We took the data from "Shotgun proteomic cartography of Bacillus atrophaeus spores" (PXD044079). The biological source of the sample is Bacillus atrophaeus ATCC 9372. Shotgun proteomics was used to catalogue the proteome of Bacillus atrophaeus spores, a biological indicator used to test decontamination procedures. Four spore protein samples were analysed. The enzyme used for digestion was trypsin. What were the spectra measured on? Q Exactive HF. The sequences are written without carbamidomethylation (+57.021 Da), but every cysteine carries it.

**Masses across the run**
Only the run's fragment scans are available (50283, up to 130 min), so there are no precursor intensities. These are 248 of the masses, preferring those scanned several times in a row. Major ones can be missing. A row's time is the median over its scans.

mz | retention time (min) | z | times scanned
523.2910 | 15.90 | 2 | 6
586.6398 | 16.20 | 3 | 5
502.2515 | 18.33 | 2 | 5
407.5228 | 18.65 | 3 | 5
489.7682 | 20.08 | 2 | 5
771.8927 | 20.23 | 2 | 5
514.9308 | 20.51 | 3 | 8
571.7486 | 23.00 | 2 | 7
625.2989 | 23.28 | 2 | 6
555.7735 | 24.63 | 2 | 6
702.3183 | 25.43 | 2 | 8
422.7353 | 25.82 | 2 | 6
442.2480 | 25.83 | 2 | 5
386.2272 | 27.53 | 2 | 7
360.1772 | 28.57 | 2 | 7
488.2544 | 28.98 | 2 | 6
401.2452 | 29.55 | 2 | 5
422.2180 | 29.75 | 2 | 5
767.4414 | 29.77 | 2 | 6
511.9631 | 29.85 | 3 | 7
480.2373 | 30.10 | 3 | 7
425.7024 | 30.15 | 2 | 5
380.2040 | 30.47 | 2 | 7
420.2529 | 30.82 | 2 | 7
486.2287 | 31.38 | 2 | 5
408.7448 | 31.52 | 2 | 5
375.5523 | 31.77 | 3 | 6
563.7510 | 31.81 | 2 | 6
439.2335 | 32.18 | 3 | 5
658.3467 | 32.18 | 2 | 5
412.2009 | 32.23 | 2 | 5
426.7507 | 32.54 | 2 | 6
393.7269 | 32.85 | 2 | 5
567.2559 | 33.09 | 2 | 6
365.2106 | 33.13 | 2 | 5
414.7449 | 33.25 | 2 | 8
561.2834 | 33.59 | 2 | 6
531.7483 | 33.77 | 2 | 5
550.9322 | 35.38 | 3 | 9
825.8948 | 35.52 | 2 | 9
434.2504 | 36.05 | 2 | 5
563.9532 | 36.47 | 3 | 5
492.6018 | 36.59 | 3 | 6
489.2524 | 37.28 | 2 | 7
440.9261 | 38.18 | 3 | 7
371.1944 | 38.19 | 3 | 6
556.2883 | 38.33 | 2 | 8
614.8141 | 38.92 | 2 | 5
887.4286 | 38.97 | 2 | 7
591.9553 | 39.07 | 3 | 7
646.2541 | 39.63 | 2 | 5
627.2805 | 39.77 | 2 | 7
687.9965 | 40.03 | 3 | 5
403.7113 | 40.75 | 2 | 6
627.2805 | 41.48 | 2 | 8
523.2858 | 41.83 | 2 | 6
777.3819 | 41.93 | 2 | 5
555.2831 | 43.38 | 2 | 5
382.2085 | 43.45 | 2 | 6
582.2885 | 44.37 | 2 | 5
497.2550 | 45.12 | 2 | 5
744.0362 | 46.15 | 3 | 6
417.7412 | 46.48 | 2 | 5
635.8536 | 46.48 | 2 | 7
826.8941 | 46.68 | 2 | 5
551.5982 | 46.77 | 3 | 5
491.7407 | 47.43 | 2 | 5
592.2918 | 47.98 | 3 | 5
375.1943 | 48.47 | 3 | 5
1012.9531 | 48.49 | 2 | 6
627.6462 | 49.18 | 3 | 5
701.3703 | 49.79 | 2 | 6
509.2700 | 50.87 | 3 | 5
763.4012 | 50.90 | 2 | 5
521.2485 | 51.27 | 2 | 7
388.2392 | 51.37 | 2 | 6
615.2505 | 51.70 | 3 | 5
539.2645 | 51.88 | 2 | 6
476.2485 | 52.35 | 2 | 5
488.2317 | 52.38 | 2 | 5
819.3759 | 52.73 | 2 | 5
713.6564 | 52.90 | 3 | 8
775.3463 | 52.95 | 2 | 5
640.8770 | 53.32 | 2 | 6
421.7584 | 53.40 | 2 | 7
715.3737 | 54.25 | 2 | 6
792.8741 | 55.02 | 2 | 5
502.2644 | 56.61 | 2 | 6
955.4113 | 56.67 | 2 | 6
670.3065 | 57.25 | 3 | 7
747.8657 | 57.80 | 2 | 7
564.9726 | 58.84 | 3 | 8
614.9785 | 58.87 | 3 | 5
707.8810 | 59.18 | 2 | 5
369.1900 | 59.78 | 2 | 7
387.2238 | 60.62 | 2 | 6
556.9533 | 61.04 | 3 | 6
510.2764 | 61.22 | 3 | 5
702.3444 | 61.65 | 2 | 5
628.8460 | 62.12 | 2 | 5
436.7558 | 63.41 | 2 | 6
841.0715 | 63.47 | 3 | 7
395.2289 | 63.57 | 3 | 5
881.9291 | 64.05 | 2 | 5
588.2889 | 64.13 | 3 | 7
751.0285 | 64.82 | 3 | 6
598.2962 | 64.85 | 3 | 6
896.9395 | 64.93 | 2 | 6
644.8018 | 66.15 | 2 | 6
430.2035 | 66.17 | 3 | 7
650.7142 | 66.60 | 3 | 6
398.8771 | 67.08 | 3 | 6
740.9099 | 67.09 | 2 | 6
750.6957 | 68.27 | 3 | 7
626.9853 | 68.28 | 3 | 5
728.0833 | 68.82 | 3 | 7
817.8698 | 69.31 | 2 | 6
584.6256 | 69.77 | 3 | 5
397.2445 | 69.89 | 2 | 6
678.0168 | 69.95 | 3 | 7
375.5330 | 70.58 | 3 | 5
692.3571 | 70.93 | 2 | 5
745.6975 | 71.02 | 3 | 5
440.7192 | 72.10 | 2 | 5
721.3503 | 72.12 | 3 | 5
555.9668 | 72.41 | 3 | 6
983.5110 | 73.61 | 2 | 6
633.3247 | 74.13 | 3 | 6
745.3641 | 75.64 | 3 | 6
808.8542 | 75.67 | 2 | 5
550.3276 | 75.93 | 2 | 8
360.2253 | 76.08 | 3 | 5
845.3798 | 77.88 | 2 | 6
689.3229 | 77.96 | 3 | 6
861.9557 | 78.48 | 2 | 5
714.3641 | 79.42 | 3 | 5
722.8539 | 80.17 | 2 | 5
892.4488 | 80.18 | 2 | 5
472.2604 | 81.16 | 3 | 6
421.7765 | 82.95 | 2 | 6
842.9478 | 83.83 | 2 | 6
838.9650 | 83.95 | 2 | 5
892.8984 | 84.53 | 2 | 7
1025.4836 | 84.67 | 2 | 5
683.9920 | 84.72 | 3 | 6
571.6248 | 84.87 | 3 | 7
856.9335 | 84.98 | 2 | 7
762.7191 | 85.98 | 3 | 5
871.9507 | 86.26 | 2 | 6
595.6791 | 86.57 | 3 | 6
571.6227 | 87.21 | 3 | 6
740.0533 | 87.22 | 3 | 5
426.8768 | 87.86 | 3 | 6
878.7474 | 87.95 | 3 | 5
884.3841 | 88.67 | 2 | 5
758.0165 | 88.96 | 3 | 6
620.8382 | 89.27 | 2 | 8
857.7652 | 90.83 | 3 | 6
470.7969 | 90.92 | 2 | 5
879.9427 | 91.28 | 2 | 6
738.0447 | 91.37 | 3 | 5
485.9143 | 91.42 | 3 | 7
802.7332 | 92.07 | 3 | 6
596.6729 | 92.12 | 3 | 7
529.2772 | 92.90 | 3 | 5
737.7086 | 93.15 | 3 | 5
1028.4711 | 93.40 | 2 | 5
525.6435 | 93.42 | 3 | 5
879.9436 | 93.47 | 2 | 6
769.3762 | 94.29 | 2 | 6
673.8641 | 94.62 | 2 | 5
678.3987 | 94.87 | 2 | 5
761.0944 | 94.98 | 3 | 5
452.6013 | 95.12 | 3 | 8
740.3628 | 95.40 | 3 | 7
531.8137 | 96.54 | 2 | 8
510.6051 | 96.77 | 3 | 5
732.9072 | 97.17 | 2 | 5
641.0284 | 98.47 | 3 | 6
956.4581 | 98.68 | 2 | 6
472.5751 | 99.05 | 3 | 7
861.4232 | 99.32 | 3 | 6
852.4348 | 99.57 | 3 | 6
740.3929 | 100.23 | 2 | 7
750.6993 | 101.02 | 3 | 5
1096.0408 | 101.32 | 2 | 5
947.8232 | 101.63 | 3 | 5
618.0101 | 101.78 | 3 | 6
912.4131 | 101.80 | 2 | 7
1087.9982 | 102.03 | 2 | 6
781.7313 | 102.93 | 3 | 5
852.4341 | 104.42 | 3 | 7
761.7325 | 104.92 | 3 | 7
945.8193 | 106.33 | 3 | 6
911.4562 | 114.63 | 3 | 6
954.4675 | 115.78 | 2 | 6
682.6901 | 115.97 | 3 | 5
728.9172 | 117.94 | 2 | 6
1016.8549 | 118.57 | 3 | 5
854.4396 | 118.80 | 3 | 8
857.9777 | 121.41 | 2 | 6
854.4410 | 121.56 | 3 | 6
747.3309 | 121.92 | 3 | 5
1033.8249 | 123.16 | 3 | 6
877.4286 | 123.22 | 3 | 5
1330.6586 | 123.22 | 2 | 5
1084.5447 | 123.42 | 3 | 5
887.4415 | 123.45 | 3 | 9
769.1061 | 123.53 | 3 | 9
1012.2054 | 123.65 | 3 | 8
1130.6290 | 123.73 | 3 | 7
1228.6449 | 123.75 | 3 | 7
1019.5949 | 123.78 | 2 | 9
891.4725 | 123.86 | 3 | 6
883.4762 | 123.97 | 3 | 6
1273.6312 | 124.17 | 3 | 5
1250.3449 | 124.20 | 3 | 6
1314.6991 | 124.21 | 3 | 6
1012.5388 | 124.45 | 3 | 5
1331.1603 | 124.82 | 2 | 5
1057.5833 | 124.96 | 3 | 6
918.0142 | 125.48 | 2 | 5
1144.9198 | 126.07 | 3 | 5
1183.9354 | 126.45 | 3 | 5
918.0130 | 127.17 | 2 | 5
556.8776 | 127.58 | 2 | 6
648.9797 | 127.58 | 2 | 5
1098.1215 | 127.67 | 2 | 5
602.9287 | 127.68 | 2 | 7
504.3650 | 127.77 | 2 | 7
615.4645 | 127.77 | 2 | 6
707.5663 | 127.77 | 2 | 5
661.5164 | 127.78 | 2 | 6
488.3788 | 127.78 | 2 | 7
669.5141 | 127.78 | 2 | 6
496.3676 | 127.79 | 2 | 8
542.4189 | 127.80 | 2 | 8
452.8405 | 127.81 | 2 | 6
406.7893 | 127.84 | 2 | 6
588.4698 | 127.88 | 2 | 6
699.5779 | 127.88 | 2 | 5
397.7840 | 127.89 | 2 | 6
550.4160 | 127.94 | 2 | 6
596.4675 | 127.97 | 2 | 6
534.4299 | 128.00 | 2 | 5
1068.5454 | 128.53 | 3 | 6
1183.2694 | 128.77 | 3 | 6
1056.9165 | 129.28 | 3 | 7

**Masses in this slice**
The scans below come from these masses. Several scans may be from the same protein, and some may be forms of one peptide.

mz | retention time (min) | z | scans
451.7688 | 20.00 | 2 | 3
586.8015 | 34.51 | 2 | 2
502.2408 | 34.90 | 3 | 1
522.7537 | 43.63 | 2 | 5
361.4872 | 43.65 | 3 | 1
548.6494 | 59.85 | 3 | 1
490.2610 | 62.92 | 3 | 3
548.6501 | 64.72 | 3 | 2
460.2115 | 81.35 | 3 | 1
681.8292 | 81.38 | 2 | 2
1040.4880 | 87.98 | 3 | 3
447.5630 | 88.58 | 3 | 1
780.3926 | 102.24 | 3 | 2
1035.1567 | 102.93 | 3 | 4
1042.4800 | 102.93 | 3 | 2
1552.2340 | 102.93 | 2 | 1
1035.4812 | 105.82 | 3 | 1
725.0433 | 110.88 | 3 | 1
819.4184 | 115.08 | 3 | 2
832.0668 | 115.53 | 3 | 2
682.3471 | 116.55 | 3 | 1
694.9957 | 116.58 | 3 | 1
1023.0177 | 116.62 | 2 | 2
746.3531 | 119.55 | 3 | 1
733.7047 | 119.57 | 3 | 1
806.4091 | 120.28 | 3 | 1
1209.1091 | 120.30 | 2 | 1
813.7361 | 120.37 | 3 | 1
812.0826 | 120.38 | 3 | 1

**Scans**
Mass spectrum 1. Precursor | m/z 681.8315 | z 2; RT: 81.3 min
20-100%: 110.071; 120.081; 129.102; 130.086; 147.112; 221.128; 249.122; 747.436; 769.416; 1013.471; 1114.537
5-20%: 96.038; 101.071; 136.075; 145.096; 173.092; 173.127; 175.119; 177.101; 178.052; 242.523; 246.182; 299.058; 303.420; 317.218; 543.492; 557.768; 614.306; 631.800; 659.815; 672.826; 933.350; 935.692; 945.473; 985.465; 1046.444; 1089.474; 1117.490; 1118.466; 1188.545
Top candidate: TFTDEPYGIAVK + a sodium ion in place of a proton (+21.982 Da) (site open) (probable, 90%)
Fragment assignments: 120.081 -> imm(F), 129.102 -> y1-18, 130.086 -> y1-17, 136.075 -> imm(Y), 147.112 -> y1, 221.128 -> a2, 246.182 -> y2, 249.122 -> b2, 317.218 -> y3, 557.768 -> y10^2, 672.826 -> p-18^2, 747.436 -> y7, 933.350 -> b8, 1013.471 -> y9, 1046.444 -> b9, 1114.537 -> y10, 1117.490 -> b10

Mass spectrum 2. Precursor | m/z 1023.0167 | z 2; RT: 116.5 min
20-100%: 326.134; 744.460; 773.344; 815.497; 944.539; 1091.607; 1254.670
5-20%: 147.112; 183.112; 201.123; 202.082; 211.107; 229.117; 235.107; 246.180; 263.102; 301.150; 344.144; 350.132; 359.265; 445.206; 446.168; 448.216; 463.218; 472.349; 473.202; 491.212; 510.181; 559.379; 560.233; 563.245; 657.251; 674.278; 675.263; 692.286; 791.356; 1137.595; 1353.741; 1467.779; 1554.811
Top candidate: EVDFSNVYFEAGQSLLVK (confident, 99%)
Fragment assignments: 147.112 -> y1, 201.123 -> a2, 202.082 -> internal-SN, 211.107 -> b2-18, 229.117 -> b2, 235.107 -> internal-FS, 246.180 -> y2, 263.102 -> internal-DF, 301.150 -> internal-SNV, 326.134 -> b3-18, 344.144 -> b3, 350.132 -> internal-DFS, 359.265 -> y3, 448.216 -> internal-FSNV, 463.218 -> a4, 472.349 -> y4, 473.202 -> b4-18, 491.212 -> b4, 559.379 -> y5, 560.233 -> b5-18, 674.278 -> b6-18, 675.263 -> b6-17, 692.286 -> b6, 744.460 -> y7, 773.344 -> b7-18, 791.356 -> b7, 815.497 -> y8, 944.539 -> y9, 1091.607 -> y10, 1254.670 -> y11, 1353.741 -> y12, 1467.779 -> y13, 1554.811 -> y14

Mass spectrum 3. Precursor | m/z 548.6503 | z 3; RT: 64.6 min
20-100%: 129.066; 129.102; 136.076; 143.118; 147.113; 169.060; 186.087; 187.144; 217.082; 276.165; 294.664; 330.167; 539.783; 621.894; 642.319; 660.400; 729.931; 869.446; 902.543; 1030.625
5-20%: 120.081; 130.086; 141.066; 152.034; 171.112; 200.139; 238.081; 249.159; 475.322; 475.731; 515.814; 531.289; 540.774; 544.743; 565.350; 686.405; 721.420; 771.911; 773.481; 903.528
Top candidate: GQSELVKEINASLKK (confident, 99%)
Fragment assignments: 129.102 -> y1-18, 130.086 -> y1-17, 147.113 -> y1, 169.060 -> b2-17, 186.087 -> b2, 217.082 -> internal-SE, 330.167 -> internal-SEL, 475.322 -> y4, 515.814 -> y9^2, 565.350 -> y10^2, 621.894 -> y11^2, 660.400 -> y6, 686.405 -> y12^2, 721.420 -> y13-17^2, 729.931 -> y13^2, 773.481 -> y7, 902.543 -> y8, 1030.625 -> y9

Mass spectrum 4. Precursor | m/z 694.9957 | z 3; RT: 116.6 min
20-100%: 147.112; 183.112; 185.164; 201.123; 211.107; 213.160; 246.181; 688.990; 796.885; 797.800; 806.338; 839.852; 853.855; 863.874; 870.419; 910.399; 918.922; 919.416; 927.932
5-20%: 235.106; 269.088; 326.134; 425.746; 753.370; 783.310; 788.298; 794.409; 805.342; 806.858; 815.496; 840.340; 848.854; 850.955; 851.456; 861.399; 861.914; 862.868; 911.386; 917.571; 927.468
Top candidate: EVDFSNVYFEAGQSLLVK and a calcium ion in place of two protons (+37.947 Da), position not fixed by the fragments (possible, 40%)
Fragment assignments: 147.112 -> y1, 185.164 -> internal-LV-28, 201.123 -> a2, 211.107 -> b2-18, 213.160 -> internal-LV, 235.106 -> internal-FS, 246.181 -> y2, 326.134 -> b3-18, 688.990 -> p-18^3, 753.370 -> y13^2, 796.885 -> y14^2, 815.496 -> y8, 861.914 -> y15-17^2, 870.419 -> y15^2, 918.922 -> y16-18^2, 919.416 -> y16-17^2, 927.932 -> y16^2

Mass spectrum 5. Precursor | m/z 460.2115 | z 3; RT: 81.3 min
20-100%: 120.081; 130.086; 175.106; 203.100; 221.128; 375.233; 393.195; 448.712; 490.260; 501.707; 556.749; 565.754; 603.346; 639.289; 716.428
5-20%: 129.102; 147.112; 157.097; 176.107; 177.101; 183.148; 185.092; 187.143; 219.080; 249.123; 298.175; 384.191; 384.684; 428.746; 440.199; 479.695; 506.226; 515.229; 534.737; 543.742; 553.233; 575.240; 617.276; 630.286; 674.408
Top candidate: TFTDEPYGIAVK plus a calcium ion in place of two protons (+37.947 Da), site not determined (possible, 40%)
Fragment assignments: 120.081 -> imm(F), 129.102 -> y1-18, 130.086 -> y1-17, 147.112 -> y1, 221.128 -> a2, 249.123 -> b2, 448.712 -> y8-18^2, 506.226 -> y9-18^2, 515.229 -> y9^2, 556.749 -> y10-18^2, 565.754 -> y10^2, 630.286 -> y11-18^2, 639.289 -> y11^2

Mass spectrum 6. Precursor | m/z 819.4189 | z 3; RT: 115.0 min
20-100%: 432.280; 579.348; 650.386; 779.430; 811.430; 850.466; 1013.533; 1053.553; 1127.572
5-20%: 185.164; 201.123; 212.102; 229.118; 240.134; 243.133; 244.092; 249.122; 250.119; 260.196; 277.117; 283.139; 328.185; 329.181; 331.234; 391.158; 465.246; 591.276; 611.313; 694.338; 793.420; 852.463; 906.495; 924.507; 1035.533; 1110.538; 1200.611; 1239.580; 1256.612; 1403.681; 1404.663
Top candidate: EKAPNATVLEFENYAEAFTALK (confident, 99%)
Fragment assignments: 201.123 -> internal-TV, 212.102 -> internal-PN, 240.134 -> b2-18, 243.133 -> internal-LE, 244.092 -> internal-EN, 249.122 -> internal-FT, 260.196 -> y2, 277.117 -> internal-EF, 283.139 -> internal-APN, 329.181 -> b3, 331.234 -> y3, 391.158 -> internal-FEN, 432.280 -> y4, 579.348 -> y5, 611.313 -> b6, 650.386 -> y6, 779.430 -> y7, 793.420 -> b8-18, 811.430 -> b8, 850.466 -> y8, 906.495 -> b9-18, 924.507 -> b9, 1013.533 -> y9, 1053.553 -> b10, 1110.538 -> y10-17, 1127.572 -> y10, 1200.611 -> b11, 1239.580 -> y11-17, 1256.612 -> y11, 1403.681 -> y12

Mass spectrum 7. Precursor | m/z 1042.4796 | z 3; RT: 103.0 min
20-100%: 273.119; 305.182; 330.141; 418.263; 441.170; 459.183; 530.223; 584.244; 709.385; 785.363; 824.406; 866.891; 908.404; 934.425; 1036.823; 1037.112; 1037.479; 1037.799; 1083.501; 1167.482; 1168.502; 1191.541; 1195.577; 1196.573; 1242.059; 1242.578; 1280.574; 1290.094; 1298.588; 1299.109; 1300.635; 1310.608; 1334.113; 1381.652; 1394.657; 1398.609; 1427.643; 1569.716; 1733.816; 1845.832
Top candidate: SGQGEALTTDNAILYGMADENKDYQLTGK with a sodium ion in place of a proton (+21.982 Da); the site is not settled (probable, 90%)
Fragment assignments: 273.119 -> b3, 305.182 -> y3, 330.141 -> b4, 418.263 -> y4, 441.170 -> b5-18, 459.183 -> b5, 530.223 -> b6, 709.385 -> y6, 785.363 -> y14^2, 824.406 -> y7, 866.891 -> y15^2, 1036.823 -> p-17^3, 1167.482 -> b12, 1191.541 -> y21^2, 1195.577 -> y10, 1196.573 -> y10 13C, 1242.059 -> y22^2, 1280.574 -> b13, 1290.094 -> y23-17^2, 1298.588 -> y23^2, 1310.608 -> y11, 1334.113 -> y24^2, 1381.652 -> y12, 1569.716 -> y14, 1845.832 -> y16

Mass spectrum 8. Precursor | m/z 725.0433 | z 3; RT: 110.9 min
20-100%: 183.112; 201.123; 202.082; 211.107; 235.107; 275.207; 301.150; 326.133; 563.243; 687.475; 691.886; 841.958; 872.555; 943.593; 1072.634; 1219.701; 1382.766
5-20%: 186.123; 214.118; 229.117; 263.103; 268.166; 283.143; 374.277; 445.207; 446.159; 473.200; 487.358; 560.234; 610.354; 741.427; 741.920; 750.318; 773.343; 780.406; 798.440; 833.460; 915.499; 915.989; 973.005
Compared with scan 2, the neutral mass is about 128.09 Da heavier. Recurring here: scan 2's b2. Shifted by that mass: that scan's y1 to 275.207 (y2 here), y2 to 374.277 (y3 here), y3 to 487.358 (y4 here), y5 to 687.475 (y6 here), y7 to 872.555 (y8 here).
Top candidate: EVDFSNVYFEAGQSLLVKK (confident, 99%)
Fragment assignments: 186.123 -> internal-NV-28, 201.123 -> a2, 202.082 -> internal-SN, 211.107 -> b2-18, 214.118 -> internal-NV, 229.117 -> b2, 235.107 -> internal-FS, 263.103 -> internal-DF, 275.207 -> y2, 301.150 -> internal-SNV, 326.133 -> b3-18, 374.277 -> y3, 473.200 -> b4-18, 487.358 -> y4, 560.234 -> b5-18, 610.354 -> y11^2, 687.475 -> y6, 691.886 -> y12^2, 741.427 -> y13^2, 773.343 -> b7-18, 798.440 -> y14^2, 841.958 -> y15^2, 872.555 -> y8, 915.499 -> y16^2, 943.593 -> y9, 973.005 -> y17^2, 1072.634 -> y10, 1219.701 -> y11, 1382.766 -> y12

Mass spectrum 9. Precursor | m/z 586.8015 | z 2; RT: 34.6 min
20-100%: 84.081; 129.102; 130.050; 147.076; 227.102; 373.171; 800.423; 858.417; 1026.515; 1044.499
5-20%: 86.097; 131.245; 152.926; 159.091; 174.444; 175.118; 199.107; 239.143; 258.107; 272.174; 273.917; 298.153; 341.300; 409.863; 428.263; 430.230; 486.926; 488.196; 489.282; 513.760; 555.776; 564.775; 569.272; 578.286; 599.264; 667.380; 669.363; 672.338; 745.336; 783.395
Top candidate: KWIKEDPEQ (confident, 99%)
Fragment assignments: 84.081 -> imm(K-17), 86.097 -> imm(L/I), 130.050 -> y1-17, 147.076 -> y1, 159.091 -> imm(W), 199.107 -> internal-PE-28, 227.102 -> internal-PE, 258.107 -> y2-18, 298.153 -> b2-17, 373.171 -> y3, 428.263 -> b3, 488.196 -> y4, 513.760 -> b8^2, 578.286 -> p-17^2, 667.380 -> b5-18, 745.336 -> y6, 783.395 -> b6-17, 800.423 -> b6, 858.417 -> y7, 1026.515 -> b8, 1044.499 -> y8

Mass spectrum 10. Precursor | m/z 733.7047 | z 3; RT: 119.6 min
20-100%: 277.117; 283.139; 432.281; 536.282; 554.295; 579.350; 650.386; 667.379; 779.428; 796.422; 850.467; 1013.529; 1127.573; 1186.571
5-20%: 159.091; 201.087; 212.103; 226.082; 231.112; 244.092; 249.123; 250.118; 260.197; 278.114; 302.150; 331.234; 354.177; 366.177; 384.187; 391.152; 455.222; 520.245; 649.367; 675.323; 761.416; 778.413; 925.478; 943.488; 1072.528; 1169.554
Compared with scan 6, this peptide measures about 257.14 Da lighter. The peaks in common include that scan's y3, y4, y5, y6, y7, y8, y9 and y10. Shifted by that mass: that scan's b6 to 354.177 (b4 here), b8 to 554.295 (b6 here), b9 to 667.379 (b7 here), b10 to 796.422 (b8 here), b11 to 943.488 (b9 here).
Top candidate: APNATVLEFENYAEAFTALK (probable, 95%)
Fragment assignments: 201.087 -> internal-AE, 212.103 -> internal-PN, 226.082 -> internal-EN-18, 231.112 -> internal-FT-18, 244.092 -> internal-EN, 249.123 -> internal-FT, 250.118 -> internal-NY-28, 260.197 -> y2, 277.117 -> internal-EF, 278.114 -> internal-NY, 283.139 -> b3, 331.234 -> y3, 354.177 -> b4, 384.187 -> internal-PNAT, 432.281 -> y4, 455.222 -> b5, 536.282 -> b6-18, 554.295 -> b6, 579.350 -> y5, 649.367 -> b7-18, 650.386 -> y6, 667.379 -> b7, 761.416 -> y7-18, 778.413 -> b8-18, 779.428 -> y7, 796.422 -> b8, 850.467 -> y8, 925.478 -> b9-18, 943.488 -> b9, 1013.529 -> y9, 1072.528 -> b10, 1127.573 -> y10, 1169.554 -> b11-17, 1186.571 -> b11

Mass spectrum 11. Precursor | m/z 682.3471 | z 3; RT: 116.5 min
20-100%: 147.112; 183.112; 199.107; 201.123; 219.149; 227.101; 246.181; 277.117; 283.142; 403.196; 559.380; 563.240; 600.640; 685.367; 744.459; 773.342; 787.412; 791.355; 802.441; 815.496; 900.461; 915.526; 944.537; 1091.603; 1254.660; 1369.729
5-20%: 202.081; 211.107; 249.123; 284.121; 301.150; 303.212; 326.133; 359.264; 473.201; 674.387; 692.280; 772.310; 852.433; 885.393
Same neutral mass as scan 2, in a different charge state and at about the same time. Shared peaks include that scan's y2, y3, y5, y7, y8, y9, y10 and y11.
Top candidate: EVDFSNVYFEAGQSLLVK (confident, 99%)
Fragment assignments: 147.112 -> y1, 201.123 -> a2, 202.081 -> internal-SN, 211.107 -> b2-18, 246.181 -> y2, 249.123 -> internal-FE-28, 277.117 -> internal-FE, 301.150 -> internal-SNV, 326.133 -> b3-18, 359.264 -> y3, 473.201 -> b4-18, 559.380 -> y5, 692.280 -> b6, 744.459 -> y7, 773.342 -> b7-18, 791.355 -> b7, 815.496 -> y8, 944.537 -> y9, 1091.603 -> y10, 1254.660 -> y11

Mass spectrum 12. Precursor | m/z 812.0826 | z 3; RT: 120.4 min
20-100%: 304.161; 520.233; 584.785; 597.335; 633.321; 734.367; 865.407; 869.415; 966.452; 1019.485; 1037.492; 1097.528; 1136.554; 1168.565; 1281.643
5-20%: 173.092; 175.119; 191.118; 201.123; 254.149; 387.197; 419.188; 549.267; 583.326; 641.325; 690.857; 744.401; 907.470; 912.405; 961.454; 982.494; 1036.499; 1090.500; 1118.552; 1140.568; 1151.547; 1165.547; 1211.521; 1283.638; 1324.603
Top candidate: IPM(ox)LQNGDIDAIVATMTITDER selected as M+1 (probable, 85%)
Fragment assignments: 173.092 -> internal-AT, 175.119 -> y1, 304.161 -> y2, 419.188 -> y3, 520.233 -> y4, 633.321 -> y5, 734.367 -> y6, 865.407 -> y7, 966.452 -> y8, 1019.485 -> y9-18, 1037.492 -> y9, 1118.552 -> y10-18, 1136.554 -> y10, 1151.547 -> y21-18^2

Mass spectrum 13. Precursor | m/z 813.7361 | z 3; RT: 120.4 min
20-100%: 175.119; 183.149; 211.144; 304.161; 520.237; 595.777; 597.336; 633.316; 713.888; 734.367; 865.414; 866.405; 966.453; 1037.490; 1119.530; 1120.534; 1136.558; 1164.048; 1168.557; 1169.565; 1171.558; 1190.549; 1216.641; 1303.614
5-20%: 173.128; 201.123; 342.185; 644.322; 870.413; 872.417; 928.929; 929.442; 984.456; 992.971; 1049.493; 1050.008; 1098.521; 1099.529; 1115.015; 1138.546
Top candidate: IPMLQNGDIDAIVATMTITDER with a sodium ion in place of a proton (+21.982 Da) (unlocalised) (probable, 90%)
Fragment assignments: 175.119 -> y1, 183.149 -> a2, 211.144 -> b2, 304.161 -> y2, 342.185 -> b3, 520.237 -> y4, 633.316 -> y5, 734.367 -> y6, 865.414 -> y7, 928.929 -> y17^2, 966.453 -> y8, 984.456 -> y18-17^2, 992.971 -> y18^2, 1037.490 -> y9, 1049.493 -> y19^2, 1115.015 -> y20^2, 1119.530 -> b10, 1120.534 -> b10 13C, 1136.558 -> y10, 1190.549 -> b11, 1303.614 -> b12

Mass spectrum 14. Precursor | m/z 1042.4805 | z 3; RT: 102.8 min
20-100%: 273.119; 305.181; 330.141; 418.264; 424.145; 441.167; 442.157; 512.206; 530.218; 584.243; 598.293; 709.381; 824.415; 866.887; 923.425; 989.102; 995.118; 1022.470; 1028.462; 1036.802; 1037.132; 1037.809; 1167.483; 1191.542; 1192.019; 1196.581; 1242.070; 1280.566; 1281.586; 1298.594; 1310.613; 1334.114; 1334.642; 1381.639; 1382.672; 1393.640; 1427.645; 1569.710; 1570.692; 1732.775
The same precursor as scan 7 and at about the same time. Shared peaks include scan 7's y11, y12, y14, y15^2, y21^2, y22^2, y23^2 and y24^2.
Top candidate: SGQGEALTTDNAILYGMADENKDYQLTGK, carrying a sodium ion in place of a proton (+21.982 Da) at an undetermined site (probable, 90%)
Fragment assignments: 273.119 -> b3, 305.181 -> y3, 330.141 -> b4, 418.264 -> y4, 441.167 -> b5-18, 442.157 -> b5-17, 512.206 -> b6-18, 530.218 -> b6, 598.293 -> y10^2, 709.381 -> y6, 824.415 -> y7, 866.887 -> y15^2, 923.425 -> y16^2, 1036.802 -> p-17^3, 1037.132 -> p-17^3 13C, 1167.483 -> b12, 1191.542 -> y21^2, 1242.070 -> y22^2, 1280.566 -> b13, 1298.594 -> y23^2, 1310.613 -> y11, 1334.114 -> y24^2, 1381.639 -> y12, 1393.640 -> b14, 1569.710 -> y14, 1732.775 -> y15

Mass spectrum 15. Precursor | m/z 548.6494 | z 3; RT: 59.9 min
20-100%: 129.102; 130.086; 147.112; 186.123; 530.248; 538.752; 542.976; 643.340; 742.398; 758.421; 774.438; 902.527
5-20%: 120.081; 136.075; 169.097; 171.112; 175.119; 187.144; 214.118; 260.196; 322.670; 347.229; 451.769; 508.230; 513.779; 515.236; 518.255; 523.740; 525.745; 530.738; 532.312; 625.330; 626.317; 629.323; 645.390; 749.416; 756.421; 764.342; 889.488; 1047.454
Top candidate: KGQSELVKEINASLK (confident, 99%)
Fragment assignments: 129.102 -> y1-18, 130.086 -> y1-17, 147.112 -> y1, 169.097 -> b2-17, 186.123 -> b2, 260.196 -> y2, 347.229 -> y3, 451.769 -> y8^2, 530.248 -> b5, 532.312 -> y5, 542.976 -> p-17^3, 625.330 -> b6-18, 626.317 -> b6-17, 643.340 -> b6, 645.390 -> y6, 742.398 -> b7, 749.416 -> b14^2, 756.421 -> y7-18, 758.421 -> y14^2, 774.438 -> y7, 902.527 -> y8

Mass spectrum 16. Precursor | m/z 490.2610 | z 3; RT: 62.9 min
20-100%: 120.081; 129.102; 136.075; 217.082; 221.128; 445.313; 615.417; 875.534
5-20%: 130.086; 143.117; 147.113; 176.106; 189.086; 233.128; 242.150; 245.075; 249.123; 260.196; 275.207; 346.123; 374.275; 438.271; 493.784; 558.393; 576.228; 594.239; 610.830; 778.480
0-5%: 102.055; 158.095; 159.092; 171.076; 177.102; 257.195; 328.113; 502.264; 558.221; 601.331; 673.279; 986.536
Relative to scan 1, this peptide measures about 106.11 Da heavier. The peaks in common include that scan's b2 and y1. Moved by the same mass, divided by the ion's charge: that scan's y10^2 to 610.830 (y11^2 here).
Top candidate: TFTDEPYGIAVKK (confident, 99%)
Fragment assignments: 102.055 -> imm(E), 120.081 -> imm(F), 129.102 -> y1-18, 130.086 -> y1-17, 136.075 -> imm(Y), 147.113 -> y1, 189.086 -> internal-TD-28, 217.082 -> internal-TD, 221.128 -> a2, 242.150 -> internal-GIA, 245.075 -> internal-DE, 249.123 -> b2, 257.195 -> y2-18, 275.207 -> y2, 328.113 -> internal-TDE-18, 346.123 -> internal-TDE, 374.275 -> y3, 438.271 -> y8^2, 445.313 -> y4, 493.784 -> y9-18^2, 502.264 -> internal-PYGIA, 558.393 -> y5, 576.228 -> b5-18, 594.239 -> b5, 601.331 -> internal-PYGIAV, 610.830 -> y11^2, 615.417 -> y6, 673.279 -> b6-18, 778.480 -> y7, 875.534 -> y8

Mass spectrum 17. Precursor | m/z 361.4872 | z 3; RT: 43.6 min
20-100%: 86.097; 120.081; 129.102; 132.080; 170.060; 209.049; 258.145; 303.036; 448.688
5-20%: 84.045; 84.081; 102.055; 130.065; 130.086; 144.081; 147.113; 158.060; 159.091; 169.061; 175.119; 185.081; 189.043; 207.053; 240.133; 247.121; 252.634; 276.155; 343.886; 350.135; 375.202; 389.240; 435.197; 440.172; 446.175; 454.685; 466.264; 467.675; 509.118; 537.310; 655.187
Top candidate: unknown

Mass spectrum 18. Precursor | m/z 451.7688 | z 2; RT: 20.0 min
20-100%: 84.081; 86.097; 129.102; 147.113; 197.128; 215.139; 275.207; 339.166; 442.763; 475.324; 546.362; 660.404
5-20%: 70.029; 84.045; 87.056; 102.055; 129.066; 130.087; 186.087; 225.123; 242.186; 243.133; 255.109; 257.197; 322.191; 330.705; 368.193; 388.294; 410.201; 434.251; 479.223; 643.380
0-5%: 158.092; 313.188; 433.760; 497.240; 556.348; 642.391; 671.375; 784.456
Against scan 3, the neutral mass is about 741.41 Da lighter. Recurring here: that scan's y1, y4 and y6.
Top candidate: EINASLKK (confident, 99%)
Fragment assignments: 84.045 -> imm(E-18), 84.081 -> imm(K-17), 86.097 -> imm(L/I), 87.056 -> imm(N), 102.055 -> a1, 129.102 -> y1-18, 130.087 -> y1-17, 147.113 -> y1, 158.092 -> internal-NA-28, 186.087 -> internal-NA, 215.139 -> a2, 225.123 -> b2-18, 242.186 -> internal-LK, 243.133 -> b2, 257.197 -> y2-18, 275.207 -> y2, 322.191 -> y6-17^2, 330.705 -> y6^2, 339.166 -> b3-18, 388.294 -> y3, 410.201 -> b4-18, 442.763 -> p-18^2, 475.324 -> y4, 497.240 -> b5-18, 546.362 -> y5, 642.391 -> y6-18, 643.380 -> y6-17, 660.404 -> y6

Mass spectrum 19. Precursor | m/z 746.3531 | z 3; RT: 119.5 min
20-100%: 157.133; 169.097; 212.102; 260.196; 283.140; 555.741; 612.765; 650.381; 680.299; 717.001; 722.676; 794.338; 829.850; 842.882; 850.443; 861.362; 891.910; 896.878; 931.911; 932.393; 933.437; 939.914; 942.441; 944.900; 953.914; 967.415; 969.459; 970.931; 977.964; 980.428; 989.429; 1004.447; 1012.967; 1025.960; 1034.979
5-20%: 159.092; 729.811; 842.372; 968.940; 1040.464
Top candidate: APNATVLEFENYAEAFTALK and a calcium ion in place of two protons (+37.947 Da), position not fixed by the fragments (possible, 40%)
Fragment assignments: 169.097 -> b2, 260.196 -> y2, 283.140 -> b3, 650.381 -> y6, 722.676 -> y19^3, 842.372 -> y14^2, 891.910 -> y15^2, 933.437 -> y16-18^2, 942.441 -> y16^2, 968.940 -> y17-18^2, 969.459 -> y17-17^2, 977.964 -> y17^2, 1025.960 -> y18-18^2, 1034.979 -> y18^2

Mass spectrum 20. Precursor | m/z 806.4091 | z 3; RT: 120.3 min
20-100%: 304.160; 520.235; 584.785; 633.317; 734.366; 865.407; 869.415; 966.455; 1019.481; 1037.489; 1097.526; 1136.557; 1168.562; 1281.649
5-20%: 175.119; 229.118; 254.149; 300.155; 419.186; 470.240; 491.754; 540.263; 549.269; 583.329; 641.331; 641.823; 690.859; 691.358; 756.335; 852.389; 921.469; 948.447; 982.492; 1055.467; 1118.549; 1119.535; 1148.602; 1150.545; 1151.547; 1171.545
Compared with scan 13, the neutral mass is about 21.98 Da lighter. Recurring here: scan 13's y2, y4, y5, y6, y7, y8, y9 and y10. Shifted by that mass: that scan's b10 to 1097.526, b11 to 1168.562, b12 to 1281.649.
Top candidate: IPMLQNGDIDAIVATMTITDER (confident, 98%)
Fragment assignments: 175.119 -> y1, 229.118 -> internal-DI, 300.155 -> internal-IDA, 304.160 -> y2, 419.186 -> y3, 470.240 -> internal-PMLQ, 520.235 -> y4, 583.329 -> b5, 633.317 -> y5, 734.366 -> y6, 852.389 -> b8-17, 865.407 -> y7, 869.415 -> b8, 948.447 -> y8-18, 966.455 -> y8, 982.492 -> b9, 1019.481 -> y9-18, 1037.489 -> y9, 1097.526 -> b10, 1118.549 -> y10-18, 1119.535 -> y10-17, 1136.557 -> y10, 1150.545 -> b11-18, 1168.562 -> b11, 1281.649 -> b12

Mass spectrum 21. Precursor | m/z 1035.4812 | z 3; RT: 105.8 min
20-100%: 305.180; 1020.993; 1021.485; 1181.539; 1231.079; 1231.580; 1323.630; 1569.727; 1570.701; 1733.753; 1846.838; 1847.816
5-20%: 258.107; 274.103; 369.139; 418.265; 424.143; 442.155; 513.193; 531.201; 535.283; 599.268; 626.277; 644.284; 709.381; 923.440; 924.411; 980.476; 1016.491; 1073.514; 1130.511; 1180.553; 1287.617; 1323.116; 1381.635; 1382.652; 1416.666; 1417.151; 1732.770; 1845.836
Relative to scan 7, the neutral mass is about 21.00 Da lighter. Shared peaks include that scan's y3, y4, y6, y12, y14 and y16.
Top candidate: SGQ(deam)GEALTTDNAILYGMADENKDYQLTGK (likely, 80%)
Fragment assignments: 258.107 -> internal-GEA, 274.103 -> b3, 305.180 -> y3, 418.265 -> y4, 442.155 -> b5-18, 513.193 -> b6-18, 531.201 -> b6, 626.277 -> b7-18, 644.284 -> b7, 709.381 -> y6, 923.440 -> y16^2, 1180.553 -> y21^2, 1231.079 -> y22^2, 1231.580 -> y22^2 13C, 1287.617 -> y23^2, 1323.116 -> y24^2, 1381.635 -> y12, 1569.727 -> y14, 1732.770 -> y15, 1845.836 -> y16

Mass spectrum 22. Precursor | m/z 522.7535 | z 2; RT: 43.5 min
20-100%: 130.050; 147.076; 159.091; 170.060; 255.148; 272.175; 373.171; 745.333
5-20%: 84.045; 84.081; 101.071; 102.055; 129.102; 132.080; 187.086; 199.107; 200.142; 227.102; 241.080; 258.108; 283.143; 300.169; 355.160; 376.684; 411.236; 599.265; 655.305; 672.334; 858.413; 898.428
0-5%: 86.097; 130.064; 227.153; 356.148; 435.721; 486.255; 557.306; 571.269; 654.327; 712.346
Compared with scan 9, this peptide measures about 128.10 Da lighter. The peaks in common include that scan's y1, y3, y6 and y7. Shifted by that mass: scan 9's b3 to 300.169 (b2 here), b6 to 672.334 (b5 here), b8 to 898.428 (b7 here).
Top candidate: WIKEDPEQ (confident, 99%)
Fragment assignments: 84.045 -> imm(E-18), 84.081 -> imm(K-17), 86.097 -> imm(L/I), 101.071 -> imm(Q), 102.055 -> imm(E), 130.050 -> y1-17, 147.076 -> y1, 159.091 -> imm(W), 199.107 -> internal-PE-28, 227.102 -> internal-PE, 258.108 -> y2-18, 272.175 -> a2, 300.169 -> b2, 355.160 -> y3-18, 373.171 -> y3, 376.684 -> b6-17^2, 411.236 -> b3-17, 486.255 -> internal-IKED, 557.306 -> b4, 654.327 -> b5-18, 655.305 -> b5-17, 672.334 -> b5, 745.333 -> y6, 858.413 -> y7, 898.428 -> b7

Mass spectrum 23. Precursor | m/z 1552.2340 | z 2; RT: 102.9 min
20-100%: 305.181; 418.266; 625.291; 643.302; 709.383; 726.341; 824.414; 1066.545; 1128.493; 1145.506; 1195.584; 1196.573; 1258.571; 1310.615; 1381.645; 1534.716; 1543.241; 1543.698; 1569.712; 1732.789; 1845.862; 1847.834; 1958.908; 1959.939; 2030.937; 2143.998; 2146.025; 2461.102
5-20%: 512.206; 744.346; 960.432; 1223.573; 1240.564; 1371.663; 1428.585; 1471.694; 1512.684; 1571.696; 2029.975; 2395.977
Relative to scan 7, the neutral mass is about 21.96 Da lighter. The peaks in common include that scan's y4, y6, y7, y10, y11, y12, y14 and y16. Moved by the same mass: scan 7's b12 to 1145.506.
Top candidate: SGQGEALTTDNAILYGMADENKDYQLTGK (confident, 99%)
Fragment assignments: 305.181 -> y3, 418.266 -> y4, 512.206 -> b6-18, 625.291 -> b7-18, 643.302 -> b7, 709.383 -> y6, 726.341 -> b8-18, 744.346 -> b8, 824.414 -> y7, 960.432 -> b10, 1066.545 -> y9, 1128.493 -> b12-17, 1145.506 -> b12, 1195.584 -> y10, 1240.564 -> b13-18, 1258.571 -> b13, 1310.615 -> y11, 1371.663 -> b14, 1381.645 -> y12, 1471.694 -> y27-17^2, 1512.684 -> y13, 1534.716 -> b15, 1543.241 -> p-18^2, 1543.698 -> p-17^2, 1569.712 -> y14, 1732.789 -> y15, 1845.862 -> y16, 1958.908 -> y17, 2029.975 -> y18, 2143.998 -> y19, 2461.102 -> y22

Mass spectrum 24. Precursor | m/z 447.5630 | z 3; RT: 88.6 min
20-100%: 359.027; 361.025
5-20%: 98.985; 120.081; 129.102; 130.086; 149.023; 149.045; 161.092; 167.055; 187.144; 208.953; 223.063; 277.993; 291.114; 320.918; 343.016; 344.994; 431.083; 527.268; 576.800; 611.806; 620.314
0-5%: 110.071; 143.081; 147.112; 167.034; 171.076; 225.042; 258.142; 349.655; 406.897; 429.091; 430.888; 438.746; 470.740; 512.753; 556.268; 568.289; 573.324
Top candidate: TFTDEPYGIAVK (probable, 90%)
Fragment assignments: 120.081 -> imm(F), 129.102 -> y1-18, 130.086 -> y1-17, 147.112 -> y1, 438.746 -> y8^2, 611.806 -> y11-17^2, 620.314 -> y11^2

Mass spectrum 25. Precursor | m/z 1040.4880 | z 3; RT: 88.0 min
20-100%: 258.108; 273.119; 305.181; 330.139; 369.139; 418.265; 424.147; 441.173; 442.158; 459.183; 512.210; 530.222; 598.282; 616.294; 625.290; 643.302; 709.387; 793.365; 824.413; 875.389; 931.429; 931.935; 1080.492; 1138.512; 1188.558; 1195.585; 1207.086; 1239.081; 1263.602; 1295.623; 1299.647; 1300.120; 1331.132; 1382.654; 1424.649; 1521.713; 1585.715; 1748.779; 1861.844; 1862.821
Against scan 23, this peptide measures about 15.99 Da heavier. The peaks in common include that scan's b7, y3, y4, y6, y7 and y10. Shifted by that mass: that scan's y14 to 1585.715, y15 to 1748.779, y16 to 1861.844.
Top candidate: SGQGEALTTDNAILYGM(ox)ADENKDYQLTGK (confident, 99%)
Fragment assignments: 258.108 -> internal-GEA, 273.119 -> b3, 305.181 -> y3, 330.139 -> b4, 418.265 -> y4, 441.173 -> b5-18, 442.158 -> b5-17, 459.183 -> b5, 512.210 -> b6-18, 530.222 -> b6, 625.290 -> b7-18, 643.302 -> b7, 709.387 -> y6, 793.365 -> y14^2, 824.413 -> y7, 931.429 -> y16^2, 931.935 -> y16^2 13C, 1188.558 -> y21^2, 1195.585 -> y10, 1207.086 -> y22-64^2, 1239.081 -> y22^2, 1295.623 -> y23^2, 1331.132 -> y24^2, 1521.713 -> y14-64, 1585.715 -> y14, 1748.779 -> y15, 1861.844 -> y16

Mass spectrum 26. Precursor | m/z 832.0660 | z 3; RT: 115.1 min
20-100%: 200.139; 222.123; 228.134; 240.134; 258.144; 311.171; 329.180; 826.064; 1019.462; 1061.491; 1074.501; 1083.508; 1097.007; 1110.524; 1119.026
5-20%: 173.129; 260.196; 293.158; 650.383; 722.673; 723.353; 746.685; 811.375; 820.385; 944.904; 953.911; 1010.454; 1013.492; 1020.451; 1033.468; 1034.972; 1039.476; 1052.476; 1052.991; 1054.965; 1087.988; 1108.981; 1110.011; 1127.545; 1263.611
Top candidate: EKAPNATVLEFENYAEAFTALK + a calcium ion in place of two protons (+37.947 Da) (site open) (possible, 40%)
Fragment assignments: 200.139 -> internal-KA, 240.134 -> b2-18, 258.144 -> b2, 260.196 -> y2, 311.171 -> b3-18, 329.180 -> b3, 650.383 -> y6, 722.673 -> y19^3, 826.064 -> p-18^3, 1033.468 -> y9-18, 1034.972 -> y18^2, 1074.501 -> y19-18^2, 1083.508 -> y19^2, 1108.981 -> b20-18^2, 1110.011 -> y20-18^2, 1119.026 -> y20^2

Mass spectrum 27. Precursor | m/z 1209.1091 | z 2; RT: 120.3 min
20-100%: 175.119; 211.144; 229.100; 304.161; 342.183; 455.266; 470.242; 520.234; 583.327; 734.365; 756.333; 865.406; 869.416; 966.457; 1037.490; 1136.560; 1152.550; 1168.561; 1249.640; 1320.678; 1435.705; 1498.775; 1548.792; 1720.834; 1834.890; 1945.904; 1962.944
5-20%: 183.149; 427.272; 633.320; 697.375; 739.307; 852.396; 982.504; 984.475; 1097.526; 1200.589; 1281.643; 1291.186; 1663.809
Same neutral mass as scan 20, in a different charge state and at about the same time. Shared peaks include that scan's y2, y4, y5, y6, y7, y8, y9 and y10.
Top candidate: IPMLQNGDIDAIVATMTITDER (confident, 99%)
Fragment assignments: 175.119 -> y1, 183.149 -> a2, 211.144 -> b2, 229.100 -> internal-PM, 304.161 -> y2, 342.183 -> b3, 427.272 -> a4, 455.266 -> b4, 470.242 -> internal-PMLQ, 520.234 -> y4, 583.327 -> b5, 633.320 -> y5, 697.375 -> b6, 734.365 -> y6, 852.396 -> b8-17, 865.406 -> y7, 869.416 -> b8, 966.457 -> y8, 982.504 -> b9, 1037.490 -> y9, 1097.526 -> b10, 1136.560 -> y10, 1152.550 -> y21^2, 1168.561 -> b11, 1200.589 -> p-17^2, 1249.640 -> y11, 1281.643 -> b12, 1320.678 -> y12, 1435.705 -> y13, 1548.792 -> y14, 1663.809 -> y15, 1720.834 -> y16, 1834.890 -> y17, 1945.904 -> y18-17, 1962.944 -> y18

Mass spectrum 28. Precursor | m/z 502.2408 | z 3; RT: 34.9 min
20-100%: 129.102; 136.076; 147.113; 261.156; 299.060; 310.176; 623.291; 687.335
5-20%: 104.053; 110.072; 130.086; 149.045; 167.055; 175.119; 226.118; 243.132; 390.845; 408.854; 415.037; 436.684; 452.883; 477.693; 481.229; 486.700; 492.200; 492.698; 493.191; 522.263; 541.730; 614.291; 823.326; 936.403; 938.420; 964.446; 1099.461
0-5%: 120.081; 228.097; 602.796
Top candidate: MKSDGRYDEIYK (confident, 99%)
Fragment assignments: 104.053 -> imm(M), 129.102 -> y1-18, 130.086 -> y1-17, 136.076 -> imm(Y), 147.113 -> y1, 310.176 -> y2, 522.263 -> y8^2, 541.730 -> b9^2, 614.291 -> y10-18^2, 623.291 -> y10^2, 687.335 -> y11^2

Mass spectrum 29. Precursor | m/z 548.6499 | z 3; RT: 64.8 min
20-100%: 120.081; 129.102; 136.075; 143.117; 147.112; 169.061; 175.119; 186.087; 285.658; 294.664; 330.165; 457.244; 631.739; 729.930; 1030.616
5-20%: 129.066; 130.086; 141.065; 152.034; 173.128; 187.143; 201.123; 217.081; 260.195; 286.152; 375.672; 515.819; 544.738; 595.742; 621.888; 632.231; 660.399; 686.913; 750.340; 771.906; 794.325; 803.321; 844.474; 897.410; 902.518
Same precursor as scan 3 and at about the same time. Shared peaks include scan 3's b2, y1, y6, y9, y9^2, y11^2 and y13^2.
Top candidate: GQSELVKEINASLKK (probable, 90%)
Fragment assignments: 129.102 -> y1-18, 130.086 -> y1-17, 147.112 -> y1, 169.061 -> b2-17, 186.087 -> b2, 330.165 -> internal-SEL, 515.819 -> y9^2, 621.888 -> y11^2, 660.399 -> y6, 729.930 -> y13^2, 902.518 -> y8, 1030.616 -> y9

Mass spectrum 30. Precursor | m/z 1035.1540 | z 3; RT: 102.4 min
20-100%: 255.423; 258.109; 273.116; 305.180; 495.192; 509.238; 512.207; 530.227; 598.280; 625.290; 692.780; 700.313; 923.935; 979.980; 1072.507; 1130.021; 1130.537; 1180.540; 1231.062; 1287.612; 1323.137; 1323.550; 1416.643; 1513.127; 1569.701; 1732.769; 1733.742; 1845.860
The same neutral mass as scan 23, at another charge. Shared peaks include scan 23's y3, y14, y15 and y16.
Top candidate: SGQGEALTTDNAILYGMADENKDYQLTGK (probable, 90%)
Fragment assignments: 258.109 -> internal-GEA, 273.116 -> b3, 305.180 -> y3, 512.207 -> b6-18, 530.227 -> b6, 625.290 -> b7-18, 979.980 -> y17^2, 1072.507 -> y19^2, 1130.021 -> y20^2, 1180.540 -> y21^2, 1231.062 -> y22^2, 1287.612 -> y23^2, 1323.137 -> y24^2, 1569.701 -> y14, 1732.769 -> y15, 1845.860 -> y16

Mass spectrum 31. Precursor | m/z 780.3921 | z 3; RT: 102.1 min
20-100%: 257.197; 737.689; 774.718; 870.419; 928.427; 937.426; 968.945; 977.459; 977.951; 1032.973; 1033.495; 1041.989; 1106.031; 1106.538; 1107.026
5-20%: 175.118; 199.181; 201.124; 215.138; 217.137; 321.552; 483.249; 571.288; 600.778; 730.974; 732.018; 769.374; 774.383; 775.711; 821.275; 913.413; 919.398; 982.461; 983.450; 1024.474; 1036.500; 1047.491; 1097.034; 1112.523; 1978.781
Top candidate: none found

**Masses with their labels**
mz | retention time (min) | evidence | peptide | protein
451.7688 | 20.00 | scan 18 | EINASLKK | Glutamine ABC transporter (Glutamine-binding lipoprotein) (A0ABM5LZH1)
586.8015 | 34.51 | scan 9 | KWIKEDPEQ | Glutamine ABC transporter (Glutamine-binding lipoprotein) (A0ABM5LZH1)
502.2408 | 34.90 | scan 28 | MKSDGRYDEIYK | Glutamine ABC transporter (Glutamine-binding lipoprotein) (A0ABM5LZH1)
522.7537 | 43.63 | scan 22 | WIKEDPEQ | Glutamine ABC transporter (Glutamine-binding lipoprotein) (A0ABM5LZH1)
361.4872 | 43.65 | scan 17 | unknown | -
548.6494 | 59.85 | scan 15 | KGQSELVKEINASLK | Glutamine ABC transporter (Glutamine-binding lipoprotein) (A0ABM5LZH1)
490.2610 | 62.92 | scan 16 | TFTDEPYGIAVKK | Glutamine ABC transporter (Glutamine-binding lipoprotein) (A0ABM5LZH1)
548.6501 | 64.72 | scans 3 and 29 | GQSELVKEINASLKK | Glutamine ABC transporter (Glutamine-binding lipoprotein) (A0ABM5LZH1)
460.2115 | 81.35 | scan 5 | TFTDEPYGIAVK + a calcium ion in place of two protons (+37.947 Da) (site open) (only a guess) | Glutamine ABC transporter (Glutamine-binding lipoprotein) (A0ABM5LZH1), if the peptide is right
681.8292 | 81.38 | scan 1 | TFTDEPYGIAVK with a sodium ion in place of a proton (+21.982 Da); the site is not settled | Glutamine ABC transporter (Glutamine-binding lipoprotein) (A0ABM5LZH1)
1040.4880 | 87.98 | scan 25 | SGQGEALTTDNAILYGM(ox)ADENKDYQLTGK | Glutamine ABC transporter (Glutamine-binding lipoprotein) (A0ABM5LZH1)
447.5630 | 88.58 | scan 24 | TFTDEPYGIAVK | Glutamine ABC transporter (Glutamine-binding lipoprotein) (A0ABM5LZH1)
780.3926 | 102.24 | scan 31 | unknown | -
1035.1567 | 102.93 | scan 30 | SGQGEALTTDNAILYGMADENKDYQLTGK | Glutamine ABC transporter (Glutamine-binding lipoprotein) (A0ABM5LZH1)
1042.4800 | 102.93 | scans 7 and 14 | SGQGEALTTDNAILYGMADENKDYQLTGK, carrying a sodium ion in place of a proton (+21.982 Da) at an undetermined site | Glutamine ABC transporter (Glutamine-binding lipoprotein) (A0ABM5LZH1)
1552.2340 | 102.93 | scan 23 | SGQGEALTTDNAILYGMADENKDYQLTGK | Glutamine ABC transporter (Glutamine-binding lipoprotein) (A0ABM5LZH1)
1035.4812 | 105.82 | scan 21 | SGQ(deam)GEALTTDNAILYGMADENKDYQLTGK (uncertain) | Glutamine ABC transporter (Glutamine-binding lipoprotein) (A0ABM5LZH1), if the peptide is right
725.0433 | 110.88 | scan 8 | EVDFSNVYFEAGQSLLVKK | Glutamine ABC transporter (Glutamine-binding lipoprotein) (A0ABM5LZH1)
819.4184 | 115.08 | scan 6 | EKAPNATVLEFENYAEAFTALK | Glutamine ABC transporter (Glutamine-binding lipoprotein) (A0ABM5LZH1)
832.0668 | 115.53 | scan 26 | EKAPNATVLEFENYAEAFTALK + a calcium ion in place of two protons (+37.947 Da) (site open) (only a guess) | Glutamine ABC transporter (Glutamine-binding lipoprotein) (A0ABM5LZH1), if the peptide is right
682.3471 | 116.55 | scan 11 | EVDFSNVYFEAGQSLLVK | Glutamine ABC transporter (Glutamine-binding lipoprotein) (A0ABM5LZH1)
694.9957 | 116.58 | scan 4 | EVDFSNVYFEAGQSLLVK + a calcium ion in place of two protons (+37.947 Da) (site open) (only a guess) | Glutamine ABC transporter (Glutamine-binding lipoprotein) (A0ABM5LZH1), if the peptide is right
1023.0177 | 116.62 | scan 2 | EVDFSNVYFEAGQSLLVK | Glutamine ABC transporter (Glutamine-binding lipoprotein) (A0ABM5LZH1)
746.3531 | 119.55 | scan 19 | APNATVLEFENYAEAFTALK and a calcium ion in place of two protons (+37.947 Da), position not fixed by the fragments (only a guess) | Glutamine ABC transporter (Glutamine-binding lipoprotein) (A0ABM5LZH1), if the peptide is right
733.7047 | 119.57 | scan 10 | APNATVLEFENYAEAFTALK | Glutamine ABC transporter (Glutamine-binding lipoprotein) (A0ABM5LZH1)
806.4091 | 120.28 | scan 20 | IPMLQNGDIDAIVATMTITDER | Glutamine ABC transporter (Glutamine-binding lipoprotein) (A0ABM5LZH1)
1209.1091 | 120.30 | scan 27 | IPMLQNGDIDAIVATMTITDER | Glutamine ABC transporter (Glutamine-binding lipoprotein) (A0ABM5LZH1)
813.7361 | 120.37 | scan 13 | IPMLQNGDIDAIVATMTITDER, carrying a sodium ion in place of a proton (+21.982 Da) at an undetermined site | Glutamine ABC transporter (Glutamine-binding lipoprotein) (A0ABM5LZH1)
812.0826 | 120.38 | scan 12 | IPM(ox)LQNGDIDAIVATMTITDER selected as M+1 | Glutamine ABC transporter (Glutamine-binding lipoprotein) (A0ABM5LZH1)

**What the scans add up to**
- Scans 1, 2, 3, 6, 7, 8, 9, 10, 11, 12, 13, 14, 15, 16, 18, 20, 22, 23, 24, 25, 27, 28, 29 and 30: 14 peptides of Glutamine ABC transporter (Glutamine-binding lipoprotein) (BATR1942_11435, A0ABM5LZH1). These scans cover residues 104-125, 128-146 and 176-275 of its 275 residues. Scans 4, 5, 19, 21 and 26 may belong here too.